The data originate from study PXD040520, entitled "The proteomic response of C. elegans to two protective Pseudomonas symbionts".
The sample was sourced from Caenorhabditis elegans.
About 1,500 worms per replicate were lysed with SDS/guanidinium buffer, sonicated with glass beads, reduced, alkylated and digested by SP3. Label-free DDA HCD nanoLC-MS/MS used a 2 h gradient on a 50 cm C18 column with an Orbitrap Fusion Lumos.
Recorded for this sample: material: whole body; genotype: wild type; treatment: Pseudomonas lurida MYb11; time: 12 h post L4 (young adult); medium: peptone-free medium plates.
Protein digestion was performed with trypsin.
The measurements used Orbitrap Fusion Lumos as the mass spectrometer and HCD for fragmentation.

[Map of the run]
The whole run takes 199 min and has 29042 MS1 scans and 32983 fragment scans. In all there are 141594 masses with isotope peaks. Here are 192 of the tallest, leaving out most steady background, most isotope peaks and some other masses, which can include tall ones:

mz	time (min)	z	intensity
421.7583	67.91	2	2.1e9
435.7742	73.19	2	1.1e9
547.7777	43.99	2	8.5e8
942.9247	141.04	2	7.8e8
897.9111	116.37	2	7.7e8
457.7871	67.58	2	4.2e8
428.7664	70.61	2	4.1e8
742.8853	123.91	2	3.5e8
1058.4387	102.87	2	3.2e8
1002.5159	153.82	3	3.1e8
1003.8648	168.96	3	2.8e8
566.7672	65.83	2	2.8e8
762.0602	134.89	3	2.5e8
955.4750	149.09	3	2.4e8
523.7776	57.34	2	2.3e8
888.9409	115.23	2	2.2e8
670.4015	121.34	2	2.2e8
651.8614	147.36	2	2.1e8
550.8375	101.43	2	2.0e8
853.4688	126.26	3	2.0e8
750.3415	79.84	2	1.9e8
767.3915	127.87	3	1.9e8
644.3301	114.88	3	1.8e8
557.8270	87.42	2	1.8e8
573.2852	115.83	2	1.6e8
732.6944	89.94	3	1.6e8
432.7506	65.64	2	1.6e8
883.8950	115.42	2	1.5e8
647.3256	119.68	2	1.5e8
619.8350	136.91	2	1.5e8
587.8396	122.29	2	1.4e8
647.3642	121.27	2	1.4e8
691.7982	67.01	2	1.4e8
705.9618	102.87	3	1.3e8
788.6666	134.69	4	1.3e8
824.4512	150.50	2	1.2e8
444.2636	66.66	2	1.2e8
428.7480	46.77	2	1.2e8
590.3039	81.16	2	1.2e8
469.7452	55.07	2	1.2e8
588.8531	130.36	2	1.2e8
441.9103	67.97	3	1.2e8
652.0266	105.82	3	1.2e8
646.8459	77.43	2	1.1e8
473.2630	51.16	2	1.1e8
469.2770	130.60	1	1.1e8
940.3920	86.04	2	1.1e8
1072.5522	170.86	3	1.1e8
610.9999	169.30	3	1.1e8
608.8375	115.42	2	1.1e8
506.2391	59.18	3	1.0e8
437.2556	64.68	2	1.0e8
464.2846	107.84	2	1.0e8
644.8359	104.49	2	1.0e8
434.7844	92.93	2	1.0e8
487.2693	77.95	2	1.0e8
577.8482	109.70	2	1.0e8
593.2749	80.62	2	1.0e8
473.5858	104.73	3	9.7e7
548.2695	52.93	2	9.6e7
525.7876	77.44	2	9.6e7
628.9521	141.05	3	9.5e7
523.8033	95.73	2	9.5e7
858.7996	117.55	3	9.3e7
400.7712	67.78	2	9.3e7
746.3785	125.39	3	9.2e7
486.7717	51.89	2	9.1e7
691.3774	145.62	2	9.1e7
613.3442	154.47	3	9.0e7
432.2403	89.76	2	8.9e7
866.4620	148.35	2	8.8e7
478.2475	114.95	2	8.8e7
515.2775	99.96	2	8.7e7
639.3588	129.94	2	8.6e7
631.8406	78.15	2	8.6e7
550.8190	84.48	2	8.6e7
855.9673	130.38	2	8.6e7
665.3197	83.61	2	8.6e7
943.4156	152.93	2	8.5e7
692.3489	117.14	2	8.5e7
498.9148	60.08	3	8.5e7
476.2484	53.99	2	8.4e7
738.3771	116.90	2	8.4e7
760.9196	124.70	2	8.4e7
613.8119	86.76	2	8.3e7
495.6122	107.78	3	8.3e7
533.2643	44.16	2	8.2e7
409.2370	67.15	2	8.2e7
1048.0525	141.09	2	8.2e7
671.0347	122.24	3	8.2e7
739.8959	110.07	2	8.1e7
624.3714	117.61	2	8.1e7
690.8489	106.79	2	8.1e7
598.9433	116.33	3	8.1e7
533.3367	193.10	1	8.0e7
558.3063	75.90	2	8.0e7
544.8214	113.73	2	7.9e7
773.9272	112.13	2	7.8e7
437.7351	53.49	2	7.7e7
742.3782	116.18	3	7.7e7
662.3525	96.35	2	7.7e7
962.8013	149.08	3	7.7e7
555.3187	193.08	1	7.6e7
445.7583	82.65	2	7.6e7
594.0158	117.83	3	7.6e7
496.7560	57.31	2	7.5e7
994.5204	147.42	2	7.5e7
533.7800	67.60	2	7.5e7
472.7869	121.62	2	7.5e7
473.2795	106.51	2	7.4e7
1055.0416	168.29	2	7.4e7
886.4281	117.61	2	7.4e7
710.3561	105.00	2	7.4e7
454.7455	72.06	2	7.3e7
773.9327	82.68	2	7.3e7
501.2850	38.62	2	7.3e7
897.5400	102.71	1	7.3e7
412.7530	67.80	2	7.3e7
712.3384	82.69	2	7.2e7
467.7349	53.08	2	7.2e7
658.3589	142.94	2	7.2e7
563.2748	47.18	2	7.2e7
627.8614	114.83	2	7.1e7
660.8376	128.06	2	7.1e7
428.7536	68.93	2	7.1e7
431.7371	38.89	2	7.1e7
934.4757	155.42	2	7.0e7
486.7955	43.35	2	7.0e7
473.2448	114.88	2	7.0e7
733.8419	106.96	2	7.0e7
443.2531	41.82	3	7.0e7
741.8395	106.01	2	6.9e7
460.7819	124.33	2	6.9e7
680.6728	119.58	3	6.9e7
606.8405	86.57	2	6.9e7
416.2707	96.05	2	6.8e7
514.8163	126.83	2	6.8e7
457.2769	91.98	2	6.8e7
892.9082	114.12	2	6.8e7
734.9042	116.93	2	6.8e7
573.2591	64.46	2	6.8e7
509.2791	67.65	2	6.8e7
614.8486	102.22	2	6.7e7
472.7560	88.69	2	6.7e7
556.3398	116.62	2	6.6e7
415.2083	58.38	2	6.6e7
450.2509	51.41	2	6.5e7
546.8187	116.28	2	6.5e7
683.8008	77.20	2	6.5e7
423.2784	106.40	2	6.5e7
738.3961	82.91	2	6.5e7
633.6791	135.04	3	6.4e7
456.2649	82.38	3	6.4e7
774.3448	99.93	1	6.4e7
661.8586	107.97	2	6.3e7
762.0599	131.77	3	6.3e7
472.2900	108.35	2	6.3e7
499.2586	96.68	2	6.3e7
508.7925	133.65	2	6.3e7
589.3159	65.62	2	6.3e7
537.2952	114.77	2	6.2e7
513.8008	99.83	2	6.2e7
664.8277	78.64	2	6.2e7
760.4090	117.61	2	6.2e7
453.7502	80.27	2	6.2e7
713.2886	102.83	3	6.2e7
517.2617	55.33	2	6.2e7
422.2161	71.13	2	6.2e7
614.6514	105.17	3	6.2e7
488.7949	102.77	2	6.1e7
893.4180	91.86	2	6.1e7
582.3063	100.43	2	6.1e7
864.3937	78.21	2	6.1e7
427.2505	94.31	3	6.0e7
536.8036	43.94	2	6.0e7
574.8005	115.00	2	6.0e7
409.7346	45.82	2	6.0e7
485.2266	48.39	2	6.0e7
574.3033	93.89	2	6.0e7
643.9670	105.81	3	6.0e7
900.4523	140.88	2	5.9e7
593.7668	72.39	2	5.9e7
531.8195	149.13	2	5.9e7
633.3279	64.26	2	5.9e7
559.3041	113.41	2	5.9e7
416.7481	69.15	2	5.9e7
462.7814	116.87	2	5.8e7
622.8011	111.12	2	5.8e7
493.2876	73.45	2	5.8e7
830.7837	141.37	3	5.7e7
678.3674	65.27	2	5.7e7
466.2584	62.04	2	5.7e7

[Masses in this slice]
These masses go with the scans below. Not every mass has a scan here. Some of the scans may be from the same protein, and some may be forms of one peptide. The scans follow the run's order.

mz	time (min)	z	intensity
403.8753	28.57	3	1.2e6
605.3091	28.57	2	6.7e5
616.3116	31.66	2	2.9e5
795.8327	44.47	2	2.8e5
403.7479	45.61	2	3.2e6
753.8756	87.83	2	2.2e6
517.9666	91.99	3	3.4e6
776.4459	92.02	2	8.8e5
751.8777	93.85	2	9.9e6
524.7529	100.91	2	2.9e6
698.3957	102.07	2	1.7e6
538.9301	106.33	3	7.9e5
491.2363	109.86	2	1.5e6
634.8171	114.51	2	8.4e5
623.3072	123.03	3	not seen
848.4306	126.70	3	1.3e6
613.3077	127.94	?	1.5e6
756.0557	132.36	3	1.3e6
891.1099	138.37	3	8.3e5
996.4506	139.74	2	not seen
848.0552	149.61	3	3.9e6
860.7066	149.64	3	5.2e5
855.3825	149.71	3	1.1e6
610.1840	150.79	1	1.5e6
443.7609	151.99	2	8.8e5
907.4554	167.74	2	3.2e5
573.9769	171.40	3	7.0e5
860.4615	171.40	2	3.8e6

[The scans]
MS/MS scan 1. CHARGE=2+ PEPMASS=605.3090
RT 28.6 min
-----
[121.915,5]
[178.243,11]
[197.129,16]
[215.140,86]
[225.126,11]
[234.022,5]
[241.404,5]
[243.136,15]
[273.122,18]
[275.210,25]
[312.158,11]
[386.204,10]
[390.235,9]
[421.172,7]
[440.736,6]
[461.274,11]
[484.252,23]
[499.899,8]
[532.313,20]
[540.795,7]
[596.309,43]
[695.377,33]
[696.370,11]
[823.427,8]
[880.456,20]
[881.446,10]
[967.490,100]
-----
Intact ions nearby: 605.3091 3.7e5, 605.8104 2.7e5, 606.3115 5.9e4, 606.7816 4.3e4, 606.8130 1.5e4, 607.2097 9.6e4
Proposed peptide: EISGQYAADKK - almost certain, 99%
Protein: Translocon-associated protein subunit gamma (trap-3, Q95XS1)
Fragment matches: a2 (215.14) | b2-H2O (225.13) | b2 (243.14) | internal-SGQ (273.12) | y2 (275.21) | b3-H2O (312.16) | internal-ISGQ (386.20) | y3 (390.24) | internal-YAAD (421.17) | y8++ (440.74) | y4 (461.27) | y9++ (484.25) | y5 (532.31) | y10++ (540.80) | precursor-H2O++ (596.31) | y6 (695.38) | y7 (823.43) | y8 (880.46) | y9 (967.49)

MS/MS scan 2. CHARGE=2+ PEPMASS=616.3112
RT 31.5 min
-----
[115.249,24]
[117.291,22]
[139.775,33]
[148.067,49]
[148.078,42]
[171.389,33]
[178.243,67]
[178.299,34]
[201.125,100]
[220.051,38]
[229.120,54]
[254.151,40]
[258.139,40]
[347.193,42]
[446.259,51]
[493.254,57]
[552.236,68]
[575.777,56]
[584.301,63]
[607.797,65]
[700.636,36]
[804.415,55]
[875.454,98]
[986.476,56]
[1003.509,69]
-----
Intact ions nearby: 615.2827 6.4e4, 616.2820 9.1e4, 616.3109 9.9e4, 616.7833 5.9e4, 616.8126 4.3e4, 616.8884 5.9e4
Proposed peptide: VEQAEQTVAEK - almost certain, 99%
Protein: AAA+ ATPase domain-containing protein (CELE_F56F11.4, Q8MXF1)
Fragment matches: a2 (201.13) | b2 (229.12) | y3 (347.19) | y4 (446.26) | y9-H2O++ (493.25) | precursor-NH3++ (607.80) | y7 (804.42) | y8 (875.45) | y9-NH3 (986.48) | y9 (1003.51)

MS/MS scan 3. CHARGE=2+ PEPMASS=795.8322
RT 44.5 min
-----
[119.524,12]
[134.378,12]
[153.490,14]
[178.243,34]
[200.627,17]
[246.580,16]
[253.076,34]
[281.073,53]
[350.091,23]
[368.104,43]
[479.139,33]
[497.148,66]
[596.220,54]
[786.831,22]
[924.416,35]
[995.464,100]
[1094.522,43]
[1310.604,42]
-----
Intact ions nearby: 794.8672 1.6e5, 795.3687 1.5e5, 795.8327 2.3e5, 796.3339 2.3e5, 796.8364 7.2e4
Proposed peptide: C[Pyro-carbamidomethyl]HSEVAETTETSEK - about even, 40%
Protein: Zasp-like motif domain-containing protein (pqn-22, H2KZA3), if the peptide is right
Fragment matches: a2 (253.08) | b2 (281.07) | b3-H2O (350.09) | b3 (368.10) | b4-H2O (479.14) | b4 (497.15) | b5 (596.22) | precursor-H2O++ (786.83) | y8 (924.42) | y9 (995.46) | y10 (1094.52) | y12 (1310.60)

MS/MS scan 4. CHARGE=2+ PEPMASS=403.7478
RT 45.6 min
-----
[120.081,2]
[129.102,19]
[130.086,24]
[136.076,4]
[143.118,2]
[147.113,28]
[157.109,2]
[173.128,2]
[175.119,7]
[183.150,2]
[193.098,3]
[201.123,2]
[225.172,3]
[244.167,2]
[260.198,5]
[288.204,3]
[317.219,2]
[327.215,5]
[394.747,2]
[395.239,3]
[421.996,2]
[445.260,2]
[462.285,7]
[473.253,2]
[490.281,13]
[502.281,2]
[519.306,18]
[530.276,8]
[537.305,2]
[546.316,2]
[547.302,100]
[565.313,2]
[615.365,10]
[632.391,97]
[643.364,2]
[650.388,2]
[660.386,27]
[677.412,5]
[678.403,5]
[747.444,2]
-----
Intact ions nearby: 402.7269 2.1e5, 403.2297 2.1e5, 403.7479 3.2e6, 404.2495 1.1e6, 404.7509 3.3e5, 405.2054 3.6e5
Proposed peptide: RIGYGIK - almost certain, 99%
Protein: Major sperm protein 49 (msp-49, Q18461) (or a close relative)
Fragment matches: y1-H2O (129.10) | y1-NH3 (130.09) | immonium Y (136.08) | y1 (147.11) | y2 (260.20) | y3 (317.22) | b3 (327.22) | precursor-H2O++ (394.75) | precursor-NH3++ (395.24) | a4 (462.29) | b4-NH3 (473.25) | b4 (490.28) | a5 (519.31) | b5-NH3 (530.28) | y5 (537.31) | b5 (547.30) | a6 (632.39) | b6-NH3 (643.36) | y6 (650.39) | b6 (660.39)

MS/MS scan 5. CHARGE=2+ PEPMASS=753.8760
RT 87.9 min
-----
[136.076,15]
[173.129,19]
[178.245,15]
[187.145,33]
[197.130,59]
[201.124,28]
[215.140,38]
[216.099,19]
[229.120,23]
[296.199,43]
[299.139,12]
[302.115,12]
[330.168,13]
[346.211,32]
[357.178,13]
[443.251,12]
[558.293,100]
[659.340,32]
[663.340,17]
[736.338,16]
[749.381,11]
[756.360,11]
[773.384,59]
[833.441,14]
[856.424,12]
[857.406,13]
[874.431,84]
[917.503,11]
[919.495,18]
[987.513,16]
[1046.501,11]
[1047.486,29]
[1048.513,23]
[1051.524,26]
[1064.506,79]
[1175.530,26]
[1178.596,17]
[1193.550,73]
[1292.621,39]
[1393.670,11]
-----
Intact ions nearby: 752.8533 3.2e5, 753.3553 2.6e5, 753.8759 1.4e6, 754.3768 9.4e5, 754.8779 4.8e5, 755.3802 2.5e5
Proposed peptide: ITVEW[Trp->Kynurenin]TNTPDGAAK - highly likely, 90%
Protein: Major sperm protein 49 (msp-49, Q18461) (or a close relative)
Fragment matches: a2 (187.15) | b2-H2O (197.13) | y2-NH3 (201.12) | b2 (215.14) | internal-TN (216.10) | internal-VE (229.12) | b3-H2O (296.20) | internal-TVE (330.17) | y4 (346.21) | b4 (443.25) | y6 (558.29) | y7 (659.34) | y8-NH3 (756.36) | y8 (773.38) | y9-H2O (856.42) | y9-NH3 (857.41) | y9 (874.43) | y10-NH3 (1047.49) | y10 (1064.51) | y11-H2O (1175.53) | y11 (1193.55) | y12 (1292.62) | y13 (1393.67)

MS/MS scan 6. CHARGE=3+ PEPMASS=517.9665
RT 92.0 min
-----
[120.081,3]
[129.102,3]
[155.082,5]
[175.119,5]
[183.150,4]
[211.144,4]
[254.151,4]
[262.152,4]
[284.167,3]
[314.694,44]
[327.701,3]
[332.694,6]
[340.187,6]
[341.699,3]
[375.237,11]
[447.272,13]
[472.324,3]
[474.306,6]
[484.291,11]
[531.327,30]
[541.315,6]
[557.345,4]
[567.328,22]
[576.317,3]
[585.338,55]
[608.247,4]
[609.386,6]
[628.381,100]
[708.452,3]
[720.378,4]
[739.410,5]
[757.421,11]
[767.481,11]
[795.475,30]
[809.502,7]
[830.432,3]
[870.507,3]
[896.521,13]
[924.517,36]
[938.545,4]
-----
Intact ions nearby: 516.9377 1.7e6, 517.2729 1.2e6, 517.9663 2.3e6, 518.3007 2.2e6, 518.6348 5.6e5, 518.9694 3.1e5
Proposed peptide: RVVETPLEPGVISR - almost certain, 99%
Protein: Zasp-like motif domain-containing protein (pqn-22, H2KZA3)
Fragment matches: b2-NH3++ (120.08) | internal-PG (155.08) | y1 (175.12) | internal-PL-CO (183.15) | internal-PL (211.14) | internal-PGV (254.15) | y2 (262.15) | b5-H2O++ (284.17) | y6++ (314.69) | b6-H2O++ (332.69) | internal-PLE (340.19) | b6++ (341.70) | y3 (375.24) | y4 (474.31) | b4 (484.29) | y5 (531.33) | a5 (557.35) | b5-H2O (567.33) | b5 (585.34) | y6 (628.38) | y7-H2O (739.41) | y7 (757.42) | a7 (767.48) | b7 (795.48) | y8 (870.51) | a8 (896.52) | b8 (924.52)

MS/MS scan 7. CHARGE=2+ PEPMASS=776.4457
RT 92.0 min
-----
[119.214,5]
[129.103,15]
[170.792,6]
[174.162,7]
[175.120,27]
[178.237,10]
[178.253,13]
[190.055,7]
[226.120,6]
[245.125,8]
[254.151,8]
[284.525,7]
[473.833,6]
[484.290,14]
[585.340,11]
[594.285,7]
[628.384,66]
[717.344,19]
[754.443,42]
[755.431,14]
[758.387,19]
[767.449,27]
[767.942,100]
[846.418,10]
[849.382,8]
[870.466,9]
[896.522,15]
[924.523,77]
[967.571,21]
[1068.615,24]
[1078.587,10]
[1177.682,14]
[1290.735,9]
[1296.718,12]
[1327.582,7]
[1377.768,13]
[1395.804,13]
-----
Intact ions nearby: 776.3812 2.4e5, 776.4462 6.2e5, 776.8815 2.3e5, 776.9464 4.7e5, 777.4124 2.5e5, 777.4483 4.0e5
Same neutral mass as scan 6, in a different charge state and at about the same time. The peaks in common include that scan's b4, b5, b8, y1 and y6.
Proposed peptide: RVVETPLEPGVISR - almost certain, 99%
Protein: Zasp-like motif domain-containing protein (pqn-22, H2KZA3)
Fragment matches: y1 (175.12) | y2-NH3 (245.13) | internal-PGV (254.15) | b4 (484.29) | b5 (585.34) | y6 (628.38) | precursor-H2O++ (767.45) | precursor-NH3++ (767.94) | a8 (896.52) | b8 (924.52) | y9 (967.57) | y10 (1068.62) | b10 (1078.59) | b11 (1177.68) | b12 (1290.74) | y12 (1296.72) | b13 (1377.77) | y13 (1395.80)

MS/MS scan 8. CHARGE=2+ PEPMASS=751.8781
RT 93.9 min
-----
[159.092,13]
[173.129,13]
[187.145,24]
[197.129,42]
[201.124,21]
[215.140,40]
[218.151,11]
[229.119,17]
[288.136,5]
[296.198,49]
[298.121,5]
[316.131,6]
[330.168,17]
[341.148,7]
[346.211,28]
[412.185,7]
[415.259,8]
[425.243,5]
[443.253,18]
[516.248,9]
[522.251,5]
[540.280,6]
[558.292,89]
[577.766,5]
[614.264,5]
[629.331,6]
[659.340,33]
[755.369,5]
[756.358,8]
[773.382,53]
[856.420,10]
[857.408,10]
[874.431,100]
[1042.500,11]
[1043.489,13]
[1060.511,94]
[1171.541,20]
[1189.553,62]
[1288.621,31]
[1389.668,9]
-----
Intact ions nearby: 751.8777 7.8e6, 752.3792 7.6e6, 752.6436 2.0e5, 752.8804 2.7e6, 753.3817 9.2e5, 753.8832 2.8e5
Compared with scan 5, the neutral mass is about 4.00 Da lighter. The peaks in common include scan 5's b2, b4, y4, y6, y7, y8 and y9. Moved by the same mass: that scan's y10 to 1060.51, y11 to 1189.55, y12 to 1288.62, y13 to 1389.67.
Proposed peptide: ITVEWTNTPDGAAK - almost certain, 99%
Protein: Major sperm protein 49 (msp-49, Q18461) (or a close relative)
Fragment matches: immonium W (159.09) | a2 (187.15) | b2-H2O (197.13) | y2-NH3 (201.12) | b2 (215.14) | y2 (218.15) | internal-VE (229.12) | internal-WT (288.14) | b3-H2O (296.20) | internal-EW-H2O (298.12) | internal-EW (316.13) | internal-TVE (330.17) | internal-PDGA (341.15) | y4 (346.21) | internal-PDGAA (412.19) | a4 (415.26) | b4-H2O (425.24) | b4 (443.25) | internal-TVEW (516.25) | y10-NH3++ (522.25) | y6-H2O (540.28) | y6 (558.29) | b5 (629.33) | y7 (659.34) | y8-H2O (755.37) | y8-NH3 (756.36) | y8 (773.38) | y9-H2O (856.42) | y9-NH3 (857.41) | y9 (874.43) | y10-NH3 (1043.49) | y10 (1060.51) | y11-H2O (1171.54) | y11 (1189.55) | y12 (1288.62) | y13 (1389.67)

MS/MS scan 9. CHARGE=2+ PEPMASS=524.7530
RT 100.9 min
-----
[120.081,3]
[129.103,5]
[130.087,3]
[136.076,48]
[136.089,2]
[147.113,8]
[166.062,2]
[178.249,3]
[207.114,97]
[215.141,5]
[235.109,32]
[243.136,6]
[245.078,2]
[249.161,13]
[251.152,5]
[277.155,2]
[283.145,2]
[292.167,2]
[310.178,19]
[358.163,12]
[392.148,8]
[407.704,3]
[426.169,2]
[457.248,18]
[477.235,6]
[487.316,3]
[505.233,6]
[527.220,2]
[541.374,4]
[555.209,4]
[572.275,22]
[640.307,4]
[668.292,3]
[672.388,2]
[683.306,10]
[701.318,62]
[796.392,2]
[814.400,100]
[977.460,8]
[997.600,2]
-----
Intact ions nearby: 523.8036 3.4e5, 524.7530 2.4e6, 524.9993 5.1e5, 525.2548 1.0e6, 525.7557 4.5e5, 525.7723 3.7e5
Proposed peptide: AYIEDFYK - almost certain, 99%
Protein: V-type proton ATPase subunit (vha-16, Q95YD5)
Fragment matches: immonium F (120.08) | y1-H2O (129.10) | y1-NH3 (130.09) | immonium Y (136.08) | y1 (147.11) | a2 (207.11) | internal-IE-CO (215.14) | b2 (235.11) | internal-IE (243.14) | internal-ED (245.08) | internal-YI-CO (249.16) | internal-YI (277.16) | y2-H2O (292.17) | y2 (310.18) | internal-IED (358.16) | internal-EDF (392.15) | y6++ (407.70) | internal-DFY (426.17) | y3 (457.25) | b4 (477.24) | internal-IEDF (505.23) | internal-EDFY (555.21) | y4 (572.28) | y5-H2O (683.31) | y5 (701.32) | y6-H2O (796.39) | y6 (814.40) | y7 (977.46)

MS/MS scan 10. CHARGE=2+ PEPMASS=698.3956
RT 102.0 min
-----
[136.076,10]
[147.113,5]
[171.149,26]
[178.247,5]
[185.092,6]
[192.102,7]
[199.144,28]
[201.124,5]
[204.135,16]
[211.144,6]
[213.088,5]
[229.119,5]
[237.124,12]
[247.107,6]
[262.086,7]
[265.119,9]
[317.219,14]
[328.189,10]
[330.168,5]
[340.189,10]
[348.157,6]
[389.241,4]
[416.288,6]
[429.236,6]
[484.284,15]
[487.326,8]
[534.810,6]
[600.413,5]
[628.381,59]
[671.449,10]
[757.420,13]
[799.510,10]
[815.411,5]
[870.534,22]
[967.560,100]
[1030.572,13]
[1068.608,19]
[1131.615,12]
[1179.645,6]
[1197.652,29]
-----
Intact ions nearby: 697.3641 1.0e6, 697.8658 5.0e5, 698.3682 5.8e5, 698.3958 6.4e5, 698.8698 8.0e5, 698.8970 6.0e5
Against scan 7, the neutral mass is about 156.10 Da lighter. Shared peaks include scan 7's y6, y9 and y10. Moved by the same mass: that scan's b4 to 328.19 (b3 here), b5 to 429.24 (b4 here).
Proposed peptide: VVETPLEPGVISR - highly likely, 90%
Protein: Zasp-like motif domain-containing protein (pqn-22, H2KZA3)
Fragment matches: a2 (171.15) | b2 (199.14) | internal-IS (201.12) | internal-PL (211.14) | internal-VE (229.12) | b3 (328.19) | internal-VET (330.17) | internal-PLE (340.19) | b4 (429.24) | y9++ (484.28) | y10++ (534.81) | y6 (628.38) | y7 (757.42) | y9 (967.56) | y10 (1068.61) | y11-H2O (1179.65) | y11 (1197.65)
Further peaks fit a co-eluting peptide: YTTC[Carbamidomethyl]AQALAVIGK (2+), giving y1 (147.11) | y2 (204.14) | b2 (265.12) | y3 (317.22) | y4 (416.29) | y5 (487.33) | y6 (600.41) | y7 (671.45) | y8 (799.51) | y10 (1030.57)

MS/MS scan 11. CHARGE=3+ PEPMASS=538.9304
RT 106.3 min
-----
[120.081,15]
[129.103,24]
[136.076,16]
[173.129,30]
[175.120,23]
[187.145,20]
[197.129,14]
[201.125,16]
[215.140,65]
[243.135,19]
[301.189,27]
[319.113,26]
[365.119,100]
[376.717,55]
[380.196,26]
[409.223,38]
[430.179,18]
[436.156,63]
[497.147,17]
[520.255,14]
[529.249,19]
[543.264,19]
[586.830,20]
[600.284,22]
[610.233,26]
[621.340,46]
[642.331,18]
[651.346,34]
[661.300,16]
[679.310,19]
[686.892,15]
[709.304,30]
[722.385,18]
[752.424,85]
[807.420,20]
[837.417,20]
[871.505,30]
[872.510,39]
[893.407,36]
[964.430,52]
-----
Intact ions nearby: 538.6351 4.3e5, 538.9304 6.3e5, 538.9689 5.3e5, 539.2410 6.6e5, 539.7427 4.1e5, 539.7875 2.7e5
Proposed peptide: ELHPDSVDAIESFR - almost certain, 99%
Protein: UDP-Glucose Glycoprotein glucosylTransferase (uggt-1, Q9GPA0)
Fragment matches: immonium F (120.08) | y1 (175.12) | a2 (215.14) | b2 (243.14) | b3 (380.20) | y3 (409.22) | y4-H2O (520.26) | y5 (651.35) | b6-H2O (661.30) | b6 (679.31) | y6 (722.39) | y7 (837.42) | b8 (893.41)

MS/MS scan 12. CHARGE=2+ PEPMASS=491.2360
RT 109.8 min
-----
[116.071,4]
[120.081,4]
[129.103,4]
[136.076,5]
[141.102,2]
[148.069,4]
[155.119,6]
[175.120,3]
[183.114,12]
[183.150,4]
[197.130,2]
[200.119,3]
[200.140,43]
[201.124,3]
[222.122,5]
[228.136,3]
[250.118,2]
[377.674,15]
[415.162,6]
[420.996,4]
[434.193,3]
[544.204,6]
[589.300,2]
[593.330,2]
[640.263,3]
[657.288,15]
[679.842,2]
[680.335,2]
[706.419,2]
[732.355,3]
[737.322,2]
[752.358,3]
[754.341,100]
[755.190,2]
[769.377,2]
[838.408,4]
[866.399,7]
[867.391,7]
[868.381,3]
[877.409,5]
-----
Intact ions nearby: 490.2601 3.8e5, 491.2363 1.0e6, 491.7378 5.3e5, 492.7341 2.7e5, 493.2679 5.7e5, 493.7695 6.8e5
Proposed peptide: NLPIEYNP + a sodium ion in place of a proton (+21.982 Da) (site open) - highly likely, 90%
Protein: Major sperm protein 49 (msp-49, Q18461) (or a close relative)
Fragment matches: y1 (116.07) | immonium Y (136.08) | a2 (200.14) | b2 (228.14) | y4 (544.20) | b5 (589.30) | y5-NH3 (640.26) | y5 (657.29) | y6-NH3 (737.32) | b6 (752.36) | y6 (754.34) | a7 (838.41) | b7 (866.40)

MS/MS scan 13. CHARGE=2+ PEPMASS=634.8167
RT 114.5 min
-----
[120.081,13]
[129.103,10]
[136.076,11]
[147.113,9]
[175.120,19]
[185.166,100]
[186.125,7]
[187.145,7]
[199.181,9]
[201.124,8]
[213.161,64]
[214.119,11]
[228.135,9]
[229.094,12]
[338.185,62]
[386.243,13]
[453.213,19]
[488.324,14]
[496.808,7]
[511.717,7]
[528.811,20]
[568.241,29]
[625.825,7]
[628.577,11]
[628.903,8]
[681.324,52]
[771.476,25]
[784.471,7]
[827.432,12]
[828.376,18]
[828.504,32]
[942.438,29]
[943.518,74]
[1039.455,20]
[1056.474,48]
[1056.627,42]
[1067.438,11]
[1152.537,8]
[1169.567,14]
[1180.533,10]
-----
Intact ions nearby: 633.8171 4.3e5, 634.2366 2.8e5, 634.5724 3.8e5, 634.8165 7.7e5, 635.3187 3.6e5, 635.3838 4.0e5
Proposed peptide: VLNNFLDDYR - almost certain, 99%
Protein: UDP-Glucose Glycoprotein glucosylTransferase (uggt-1, Q9GPA0)
Fragment matches: immonium F (120.08) | immonium Y (136.08) | y1 (175.12) | a2 (185.17) | b2 (213.16) | internal-LN (228.14) | internal-NN (229.09) | y2 (338.19) | y3 (453.21) | y4 (568.24) | y5 (681.32) | y7 (942.44) | y8-NH3 (1039.46) | y8 (1056.47) | y9-NH3 (1152.54) | y9 (1169.57)

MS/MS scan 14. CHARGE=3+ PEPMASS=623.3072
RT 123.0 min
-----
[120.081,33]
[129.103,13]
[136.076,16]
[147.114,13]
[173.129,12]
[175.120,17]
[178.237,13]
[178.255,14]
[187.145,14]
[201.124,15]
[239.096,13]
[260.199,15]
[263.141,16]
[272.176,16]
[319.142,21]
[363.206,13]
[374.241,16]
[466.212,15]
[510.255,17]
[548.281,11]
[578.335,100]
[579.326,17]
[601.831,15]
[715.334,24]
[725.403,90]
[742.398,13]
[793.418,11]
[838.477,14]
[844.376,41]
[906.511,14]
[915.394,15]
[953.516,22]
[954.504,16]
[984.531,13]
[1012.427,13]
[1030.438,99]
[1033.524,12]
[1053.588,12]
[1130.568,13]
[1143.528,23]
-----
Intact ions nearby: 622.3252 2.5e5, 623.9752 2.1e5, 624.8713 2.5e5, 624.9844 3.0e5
Proposed peptide: KNVEEDEADLFGFNIK - almost certain, 99%
Protein: UDP-Glucose Glycoprotein glucosylTransferase (uggt-1, Q9GPA0)
Fragment matches: immonium F (120.08) | y1-H2O (129.10) | y1 (147.11) | y2 (260.20) | internal-GFN (319.14) | y6++ (363.21) | y3 (374.24) | internal-FGFN (466.21) | y5 (578.34) | b6 (715.33) | y6 (725.40) | b7 (844.38) | y8 (953.52) | b9-H2O (1012.43) | b9 (1030.44) | b10 (1143.53)

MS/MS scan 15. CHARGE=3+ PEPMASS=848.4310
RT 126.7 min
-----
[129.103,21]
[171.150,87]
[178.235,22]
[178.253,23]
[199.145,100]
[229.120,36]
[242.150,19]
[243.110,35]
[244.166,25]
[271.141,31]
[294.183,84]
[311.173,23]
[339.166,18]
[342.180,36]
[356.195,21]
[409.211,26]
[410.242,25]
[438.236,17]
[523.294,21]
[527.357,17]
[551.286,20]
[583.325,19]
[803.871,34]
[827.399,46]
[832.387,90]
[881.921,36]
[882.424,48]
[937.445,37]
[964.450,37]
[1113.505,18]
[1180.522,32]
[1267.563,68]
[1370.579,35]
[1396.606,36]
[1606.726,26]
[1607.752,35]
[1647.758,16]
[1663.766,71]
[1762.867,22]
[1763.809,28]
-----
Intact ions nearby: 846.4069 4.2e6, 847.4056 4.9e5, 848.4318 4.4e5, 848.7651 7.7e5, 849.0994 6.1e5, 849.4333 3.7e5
Proposed peptide: VVVGNALQVGPLESSEHFEAADFK - almost certain, 99%
Protein: UDP-Glucose Glycoprotein glucosylTransferase (uggt-1, Q9GPA0)
Fragment matches: y1-H2O (129.10) | a2 (171.15) | b2 (199.15) | internal-LQ (242.15) | internal-GNA (243.11) | internal-VGN (271.14) | y2 (294.18) | internal-VGNA (342.18) | internal-GNAL (356.20) | y3 (409.21) | b6-NH3 (523.29) | y5 (551.29) | y14++ (803.87) | y7 (827.40) | y15++ (832.39) | y16++ (881.92) | y16++ iso1 (882.42) | y17-NH3++ (937.45) | y8 (964.45) | y10 (1180.52) | y11 (1267.56) | y12 (1396.61) | y14 (1606.73) | y15 (1663.77)

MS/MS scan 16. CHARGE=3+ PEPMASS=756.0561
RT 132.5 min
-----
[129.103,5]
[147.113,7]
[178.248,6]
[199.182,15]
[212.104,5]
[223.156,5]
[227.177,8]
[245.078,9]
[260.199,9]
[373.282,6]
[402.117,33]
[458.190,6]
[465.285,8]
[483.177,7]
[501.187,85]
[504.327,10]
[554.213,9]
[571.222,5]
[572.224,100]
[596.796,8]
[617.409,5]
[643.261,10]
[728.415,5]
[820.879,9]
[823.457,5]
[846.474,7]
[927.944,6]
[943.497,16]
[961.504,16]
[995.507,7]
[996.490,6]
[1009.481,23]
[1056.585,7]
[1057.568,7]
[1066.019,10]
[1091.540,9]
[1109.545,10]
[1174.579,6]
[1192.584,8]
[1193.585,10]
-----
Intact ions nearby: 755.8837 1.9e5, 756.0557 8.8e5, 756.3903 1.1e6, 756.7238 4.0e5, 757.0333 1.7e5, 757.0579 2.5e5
Proposed peptide: IITHPNFN[Ammonia-loss]GNTLDNDIMLIK - less likely, 35%; else IITHPNFNGN[Ammonia-loss]TLDNDIMLIK - less likely, 35%
Protein: Trypsin (P00761, Sus scrofa), a common contaminant, if the peptide is right
Fragment matches (top candidate): y1-H2O (129.10) | y1 (147.11) | a2 (199.18) | b2 (227.18) | y2 (260.20) | y3 (373.28) | internal-LDND (458.19) | b4 (465.29) | y4 (504.33) | b11++ (596.80) | y5 (617.41) | b7 (823.46) | y7 (846.47) | y8-H2O (943.50) | y8 (961.50) | y9-H2O (1056.59) | y9-NH3 (1057.57) | b10 (1091.54) | b11-H2O (1174.58) | b11 (1192.58) | b11 iso1 (1193.59)

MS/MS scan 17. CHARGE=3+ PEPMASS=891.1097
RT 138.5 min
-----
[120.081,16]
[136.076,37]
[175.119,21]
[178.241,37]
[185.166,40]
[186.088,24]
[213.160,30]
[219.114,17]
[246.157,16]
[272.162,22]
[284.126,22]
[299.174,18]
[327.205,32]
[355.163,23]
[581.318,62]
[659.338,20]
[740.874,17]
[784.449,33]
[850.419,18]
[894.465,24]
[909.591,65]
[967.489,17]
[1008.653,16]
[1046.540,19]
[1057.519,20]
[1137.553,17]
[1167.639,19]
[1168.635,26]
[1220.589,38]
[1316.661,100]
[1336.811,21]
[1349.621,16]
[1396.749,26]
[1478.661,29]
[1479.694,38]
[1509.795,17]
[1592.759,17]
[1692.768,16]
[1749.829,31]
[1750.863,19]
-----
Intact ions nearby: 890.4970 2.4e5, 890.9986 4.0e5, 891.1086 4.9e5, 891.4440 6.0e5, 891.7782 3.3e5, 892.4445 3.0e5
Proposed peptide: IVNAGPADAIGTLEEYSQNFPTHAR - almost certain, 99%
Protein: UDP-Glucose Glycoprotein glucosylTransferase (uggt-1, Q9GPA0)
Fragment matches: immonium F (120.08) | immonium Y (136.08) | y1 (175.12) | a2 (185.17) | b2 (213.16) | y2 (246.16) | internal-IGT (272.16) | internal-PAD (284.13) | b3 (327.21) | internal-PADA (355.16) | y5 (581.32) | y17++ (967.49) | y9 (1057.52) | y21++ (1137.55) | y10 (1220.59) | y11 (1349.62) | y12 (1478.66) | y15 (1749.83)

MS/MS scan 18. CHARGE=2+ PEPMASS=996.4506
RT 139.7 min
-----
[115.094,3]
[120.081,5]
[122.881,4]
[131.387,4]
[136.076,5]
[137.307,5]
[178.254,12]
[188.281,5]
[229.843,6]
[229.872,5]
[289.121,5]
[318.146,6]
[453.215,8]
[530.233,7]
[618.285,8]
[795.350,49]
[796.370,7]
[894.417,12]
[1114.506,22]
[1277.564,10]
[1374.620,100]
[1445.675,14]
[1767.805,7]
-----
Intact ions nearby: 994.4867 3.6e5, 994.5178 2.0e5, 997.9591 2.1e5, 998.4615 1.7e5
Proposed peptide: FDLGNAPYGYVPFC[Carbamidomethyl]ESR - highly likely, 90%
Protein: UDP-Glucose Glycoprotein glucosylTransferase (uggt-1, Q9GPA0)
Fragment matches: immonium F (120.08) | immonium Y (136.08) | internal-PYG (318.15) | b5-NH3 (530.23) | b6 (618.29) | y6 (795.35) | y7 (894.42) | y9 (1114.51) | y10 (1277.56) | y11 (1374.62) | y12 (1445.68)

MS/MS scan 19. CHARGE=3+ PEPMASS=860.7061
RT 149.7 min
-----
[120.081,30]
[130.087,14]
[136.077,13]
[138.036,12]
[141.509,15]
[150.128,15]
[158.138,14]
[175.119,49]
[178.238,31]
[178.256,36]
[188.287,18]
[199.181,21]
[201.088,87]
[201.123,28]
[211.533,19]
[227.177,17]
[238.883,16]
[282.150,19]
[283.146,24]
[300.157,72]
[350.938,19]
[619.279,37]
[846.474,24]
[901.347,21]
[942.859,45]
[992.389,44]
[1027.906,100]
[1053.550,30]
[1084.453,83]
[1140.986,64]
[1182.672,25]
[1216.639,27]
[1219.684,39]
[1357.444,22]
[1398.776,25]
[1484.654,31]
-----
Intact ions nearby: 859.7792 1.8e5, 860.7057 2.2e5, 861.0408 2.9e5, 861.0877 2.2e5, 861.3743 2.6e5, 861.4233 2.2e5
Proposed peptide: EAVLLAVSC[Carbamidomethyl]DAFAFGQEDTNNDR + a potassium ion in place of a proton (+37.956 Da) (site open) - about even, 40%
Protein: Major sperm protein 49 (msp-49, Q18461) (or a close relative), if the peptide is right
Fragment matches: immonium F (120.08) | y1 (175.12) | internal-LL-CO (199.18) | b2 (201.09) | internal-LL (227.18) | b3-H2O (282.15) | b3 (300.16) | y5 (619.28) | y16++ (942.86) | y17++ (992.39) | y18++ (1027.91) | y19++ (1084.45) | y20++ (1140.99) | y13 (1484.65)

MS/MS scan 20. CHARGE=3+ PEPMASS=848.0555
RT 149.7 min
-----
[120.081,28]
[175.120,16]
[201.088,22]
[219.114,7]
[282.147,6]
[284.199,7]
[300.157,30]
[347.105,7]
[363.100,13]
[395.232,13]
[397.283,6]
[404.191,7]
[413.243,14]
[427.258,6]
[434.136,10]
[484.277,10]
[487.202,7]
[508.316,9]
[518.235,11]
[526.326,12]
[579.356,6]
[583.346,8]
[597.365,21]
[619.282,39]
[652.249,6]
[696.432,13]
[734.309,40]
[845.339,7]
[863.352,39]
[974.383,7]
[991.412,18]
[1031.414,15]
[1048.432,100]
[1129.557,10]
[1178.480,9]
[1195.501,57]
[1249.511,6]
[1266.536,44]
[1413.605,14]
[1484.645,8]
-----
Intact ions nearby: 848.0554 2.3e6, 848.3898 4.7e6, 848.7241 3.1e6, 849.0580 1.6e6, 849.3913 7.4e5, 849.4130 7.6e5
Proposed peptide: EAVLLAVSC[Carbamidomethyl]DAFAFGQEDTNNDR - almost certain, 99%
Protein: Major sperm protein 49 (msp-49, Q18461) (or a close relative)
Fragment matches: immonium F (120.08) | y1 (175.12) | b2 (201.09) | internal-AF (219.11) | b3-H2O (282.15) | internal-AVL (284.20) | b3 (300.16) | internal-C[Carbamidomethyl]DA (347.11) | internal-SC[Carbamidomethyl]D (363.10) | b4-H2O (395.23) | internal-AVLL (397.28) | y3 (404.19) | b4 (413.24) | internal-SC[Carbamidomethyl]DA (434.14) | y8-H2O++ (487.20) | b5-H2O (508.32) | y4 (518.24) | b5 (526.33) | b6-H2O (579.36) | b6 (597.37) | y5 (619.28) | b7 (696.43) | y6 (734.31) | y7-H2O (845.34) | y7 (863.35) | y8-NH3 (974.38) | y8 (991.41) | y9-NH3 (1031.41) | y9 (1048.43) | b11 (1129.56) | y10-NH3 (1178.48) | y10 (1195.50) | y11-NH3 (1249.51) | y11 (1266.54) | y12 (1413.61) | y13 (1484.65)

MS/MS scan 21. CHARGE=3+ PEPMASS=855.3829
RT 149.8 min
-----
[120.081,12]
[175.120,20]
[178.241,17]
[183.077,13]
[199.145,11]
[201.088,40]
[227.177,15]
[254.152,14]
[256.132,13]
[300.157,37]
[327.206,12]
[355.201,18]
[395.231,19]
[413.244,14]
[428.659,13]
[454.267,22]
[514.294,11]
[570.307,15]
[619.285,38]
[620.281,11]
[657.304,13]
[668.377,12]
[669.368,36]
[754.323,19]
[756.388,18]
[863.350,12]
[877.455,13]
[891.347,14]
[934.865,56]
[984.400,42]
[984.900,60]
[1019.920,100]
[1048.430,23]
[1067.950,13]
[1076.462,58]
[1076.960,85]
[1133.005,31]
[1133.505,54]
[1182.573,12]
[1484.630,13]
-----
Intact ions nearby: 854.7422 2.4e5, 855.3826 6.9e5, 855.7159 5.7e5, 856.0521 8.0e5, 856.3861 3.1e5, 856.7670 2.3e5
Against scan 20, this peptide measures about 21.98 Da heavier. Shared peaks include that scan's b2, b3, b4, y1, y5, y7, y9 and y13.
Proposed peptide: EAVLLAVSC[Carbamidomethyl]DAFAFGQEDTNNDR and a sodium ion in place of a proton (+21.982 Da), position not fixed by the fragments - highly likely, 90%
Protein: Major sperm protein 49 (msp-49, Q18461) (or a close relative)
Fragment matches: immonium F (120.08) | y1 (175.12) | b2-H2O (183.08) | b2 (201.09) | internal-LL (227.18) | b3 (300.16) | b4-H2O (395.23) | b4 (413.24) | y5 (619.29) | y7 (863.35) | y15++ (891.35) | y16++ (934.87) | y17++ (984.40) | y17++ iso1 (984.90) | y18++ (1019.92) | y9 (1048.43) | y19-NH3++ (1067.95) | y19++ (1076.46) | y19++ iso1 (1076.96) | y20++ (1133.01) | y20++ iso1 (1133.51) | y13 (1484.63)

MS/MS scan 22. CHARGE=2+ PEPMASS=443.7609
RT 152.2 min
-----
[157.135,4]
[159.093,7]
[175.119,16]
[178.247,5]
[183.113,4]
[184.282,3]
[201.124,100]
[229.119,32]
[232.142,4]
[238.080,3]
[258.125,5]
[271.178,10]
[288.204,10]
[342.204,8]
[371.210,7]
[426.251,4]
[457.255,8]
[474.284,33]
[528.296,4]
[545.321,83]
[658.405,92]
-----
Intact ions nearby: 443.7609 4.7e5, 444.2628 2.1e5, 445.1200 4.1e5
Proposed peptide: DLLAWLR - almost certain, 99%
Protein: Retinoid-inducible serine carboxypeptidase (CELE_Y32F6A.5, G5EDP0)
Fragment matches: immonium W (159.09) | y1 (175.12) | a2 (201.12) | b2 (229.12) | internal-AW (258.13) | y2-NH3 (271.18) | y2 (288.20) | b3 (342.20) | internal-LAW (371.21) | y3-NH3 (457.26) | y3 (474.28) | y4-NH3 (528.30) | y4 (545.32) | y5 (658.41)

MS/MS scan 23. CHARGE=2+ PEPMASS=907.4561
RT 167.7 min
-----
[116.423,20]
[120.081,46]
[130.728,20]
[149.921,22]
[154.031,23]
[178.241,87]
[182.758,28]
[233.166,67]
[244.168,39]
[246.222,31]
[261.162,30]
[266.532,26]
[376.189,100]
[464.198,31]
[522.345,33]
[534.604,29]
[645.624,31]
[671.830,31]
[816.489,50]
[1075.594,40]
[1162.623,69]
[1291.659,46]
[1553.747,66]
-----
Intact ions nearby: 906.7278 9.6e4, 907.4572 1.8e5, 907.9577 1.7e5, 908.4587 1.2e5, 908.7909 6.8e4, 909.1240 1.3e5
Proposed peptide: FLDFESC[Carbamidomethyl]VGDLASILK - highly likely, 90%
Protein: Cleavage stimulation factor (Q18907)
Fragment matches: immonium F (120.08) | a2 (233.17) | b2 (261.16) | b3 (376.19) | y8 (816.49) | y10 (1075.59) | y11 (1162.62) | y12 (1291.66)

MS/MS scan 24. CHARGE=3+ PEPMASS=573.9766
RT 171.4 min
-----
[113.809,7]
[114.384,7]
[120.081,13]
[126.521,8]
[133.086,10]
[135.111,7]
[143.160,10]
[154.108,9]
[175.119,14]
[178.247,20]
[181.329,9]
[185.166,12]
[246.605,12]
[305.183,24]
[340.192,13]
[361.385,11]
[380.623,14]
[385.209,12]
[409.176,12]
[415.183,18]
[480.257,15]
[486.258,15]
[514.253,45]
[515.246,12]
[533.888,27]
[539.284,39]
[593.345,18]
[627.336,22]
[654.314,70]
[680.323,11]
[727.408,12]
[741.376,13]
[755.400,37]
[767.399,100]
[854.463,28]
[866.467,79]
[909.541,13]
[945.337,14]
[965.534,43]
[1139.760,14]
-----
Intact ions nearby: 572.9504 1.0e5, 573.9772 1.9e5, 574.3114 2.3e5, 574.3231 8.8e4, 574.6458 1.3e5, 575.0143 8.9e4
Proposed peptide: IGEDVLQVVIDSFTGK - almost certain, 99%
Protein: UDP-Glucose Glycoprotein glucosylTransferase (uggt-1, Q9GPA0)
Fragment matches: immonium F (120.08) | y3 (305.18) | b4 (415.18) | a5 (486.26) | b5 (514.25) | y5 (539.28) | b6 (627.34) | y6 (654.31) | b7 (755.40) | y7 (767.40) | b8 (854.46) | y8 (866.47) | y9 (965.53)

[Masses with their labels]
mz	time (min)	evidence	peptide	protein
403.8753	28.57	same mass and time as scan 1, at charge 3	EISGQYAADKK	trap-3
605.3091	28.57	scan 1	EISGQYAADKK	trap-3
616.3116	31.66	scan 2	VEQAEQTVAEK	AAA+ ATPase domain-containing protein (Q8MXF1)
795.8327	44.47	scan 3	C[Pyro-carbamidomethyl]HSEVAETTETSEK (only a guess)	pqn-22, if the peptide is right
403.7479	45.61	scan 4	RIGYGIK	msp-49 (or a close relative)
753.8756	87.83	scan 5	ITVEW[Trp->Kynurenin]TNTPDGAAK	msp-49 (or a close relative)
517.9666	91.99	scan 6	RVVETPLEPGVISR	pqn-22
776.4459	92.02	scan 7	RVVETPLEPGVISR	pqn-22
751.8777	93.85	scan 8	ITVEWTNTPDGAAK	msp-49 (or a close relative)
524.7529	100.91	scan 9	AYIEDFYK	vha-16
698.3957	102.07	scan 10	VVETPLEPGVISR	pqn-22
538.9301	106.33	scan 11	ELHPDSVDAIESFR	uggt-1
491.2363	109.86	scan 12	NLPIEYNP with a sodium ion in place of a proton (+21.982 Da) (unlocalised)	msp-49 (or a close relative)
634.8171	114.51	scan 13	VLNNFLDDYR	uggt-1
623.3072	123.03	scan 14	KNVEEDEADLFGFNIK	uggt-1
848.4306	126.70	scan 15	VVVGNALQVGPLESSEHFEAADFK	uggt-1
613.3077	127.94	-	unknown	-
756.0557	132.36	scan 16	IITHPNFN[Ammonia-loss]GNTLDNDIMLIK (only a guess)	Trypsin (P00761) of Sus scrofa, a contaminant, if the peptide is right
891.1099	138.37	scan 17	IVNAGPADAIGTLEEYSQNFPTHAR	uggt-1
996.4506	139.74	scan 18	FDLGNAPYGYVPFC[Carbamidomethyl]ESR	uggt-1
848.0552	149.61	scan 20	EAVLLAVSC[Carbamidomethyl]DAFAFGQEDTNNDR	msp-49 (or a close relative)
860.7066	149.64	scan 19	EAVLLAVSC[Carbamidomethyl]DAFAFGQEDTNNDR with a potassium ion in place of a proton (+37.956 Da); the site is not settled (only a guess)	msp-49 (or a close relative), if the peptide is right
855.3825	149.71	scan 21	EAVLLAVSC[Carbamidomethyl]DAFAFGQEDTNNDR plus a sodium ion in place of a proton (+21.982 Da), site not determined	msp-49 (or a close relative)
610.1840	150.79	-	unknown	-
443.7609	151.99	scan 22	DLLAWLR	Retinoid-inducible serine carboxypeptidase (G5EDP0)
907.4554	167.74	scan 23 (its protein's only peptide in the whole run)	FLDFESC[Carbamidomethyl]VGDLASILK	Cleavage stimulation factor (Q18907) (rests on one peptide)
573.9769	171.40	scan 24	IGEDVLQVVIDSFTGK	uggt-1
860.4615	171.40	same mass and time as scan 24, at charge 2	IGEDVLQVVIDSFTGK	uggt-1

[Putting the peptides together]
- Scans 4, 5, 8, 12, 20 and 21: 4 peptides of Major sperm protein 49 (msp-49, Q18461). These scans cover residues 41-47, 67-103 and 120-127 of its 127 residues. Each could also come from a close relative. Scan 19 may belong here too.
- Scans 6, 7 and 10: 2 peptides of Zasp-like motif domain-containing protein (pqn-22, H2KZA3). These scans cover residues 1132-1145 of its 1165 residues. Scan 3 may belong here too.
- Scans 11, 13, 14, 15, 17, 18 and 24: 7 peptides of UDP-Glucose Glycoprotein glucosylTransferase (uggt-1, Q9GPA0). These scans cover residues 236-251, 255-268, 296-320, 532-541, 847-870, 1144-1159 and 1319-1335 of its 1493 residues.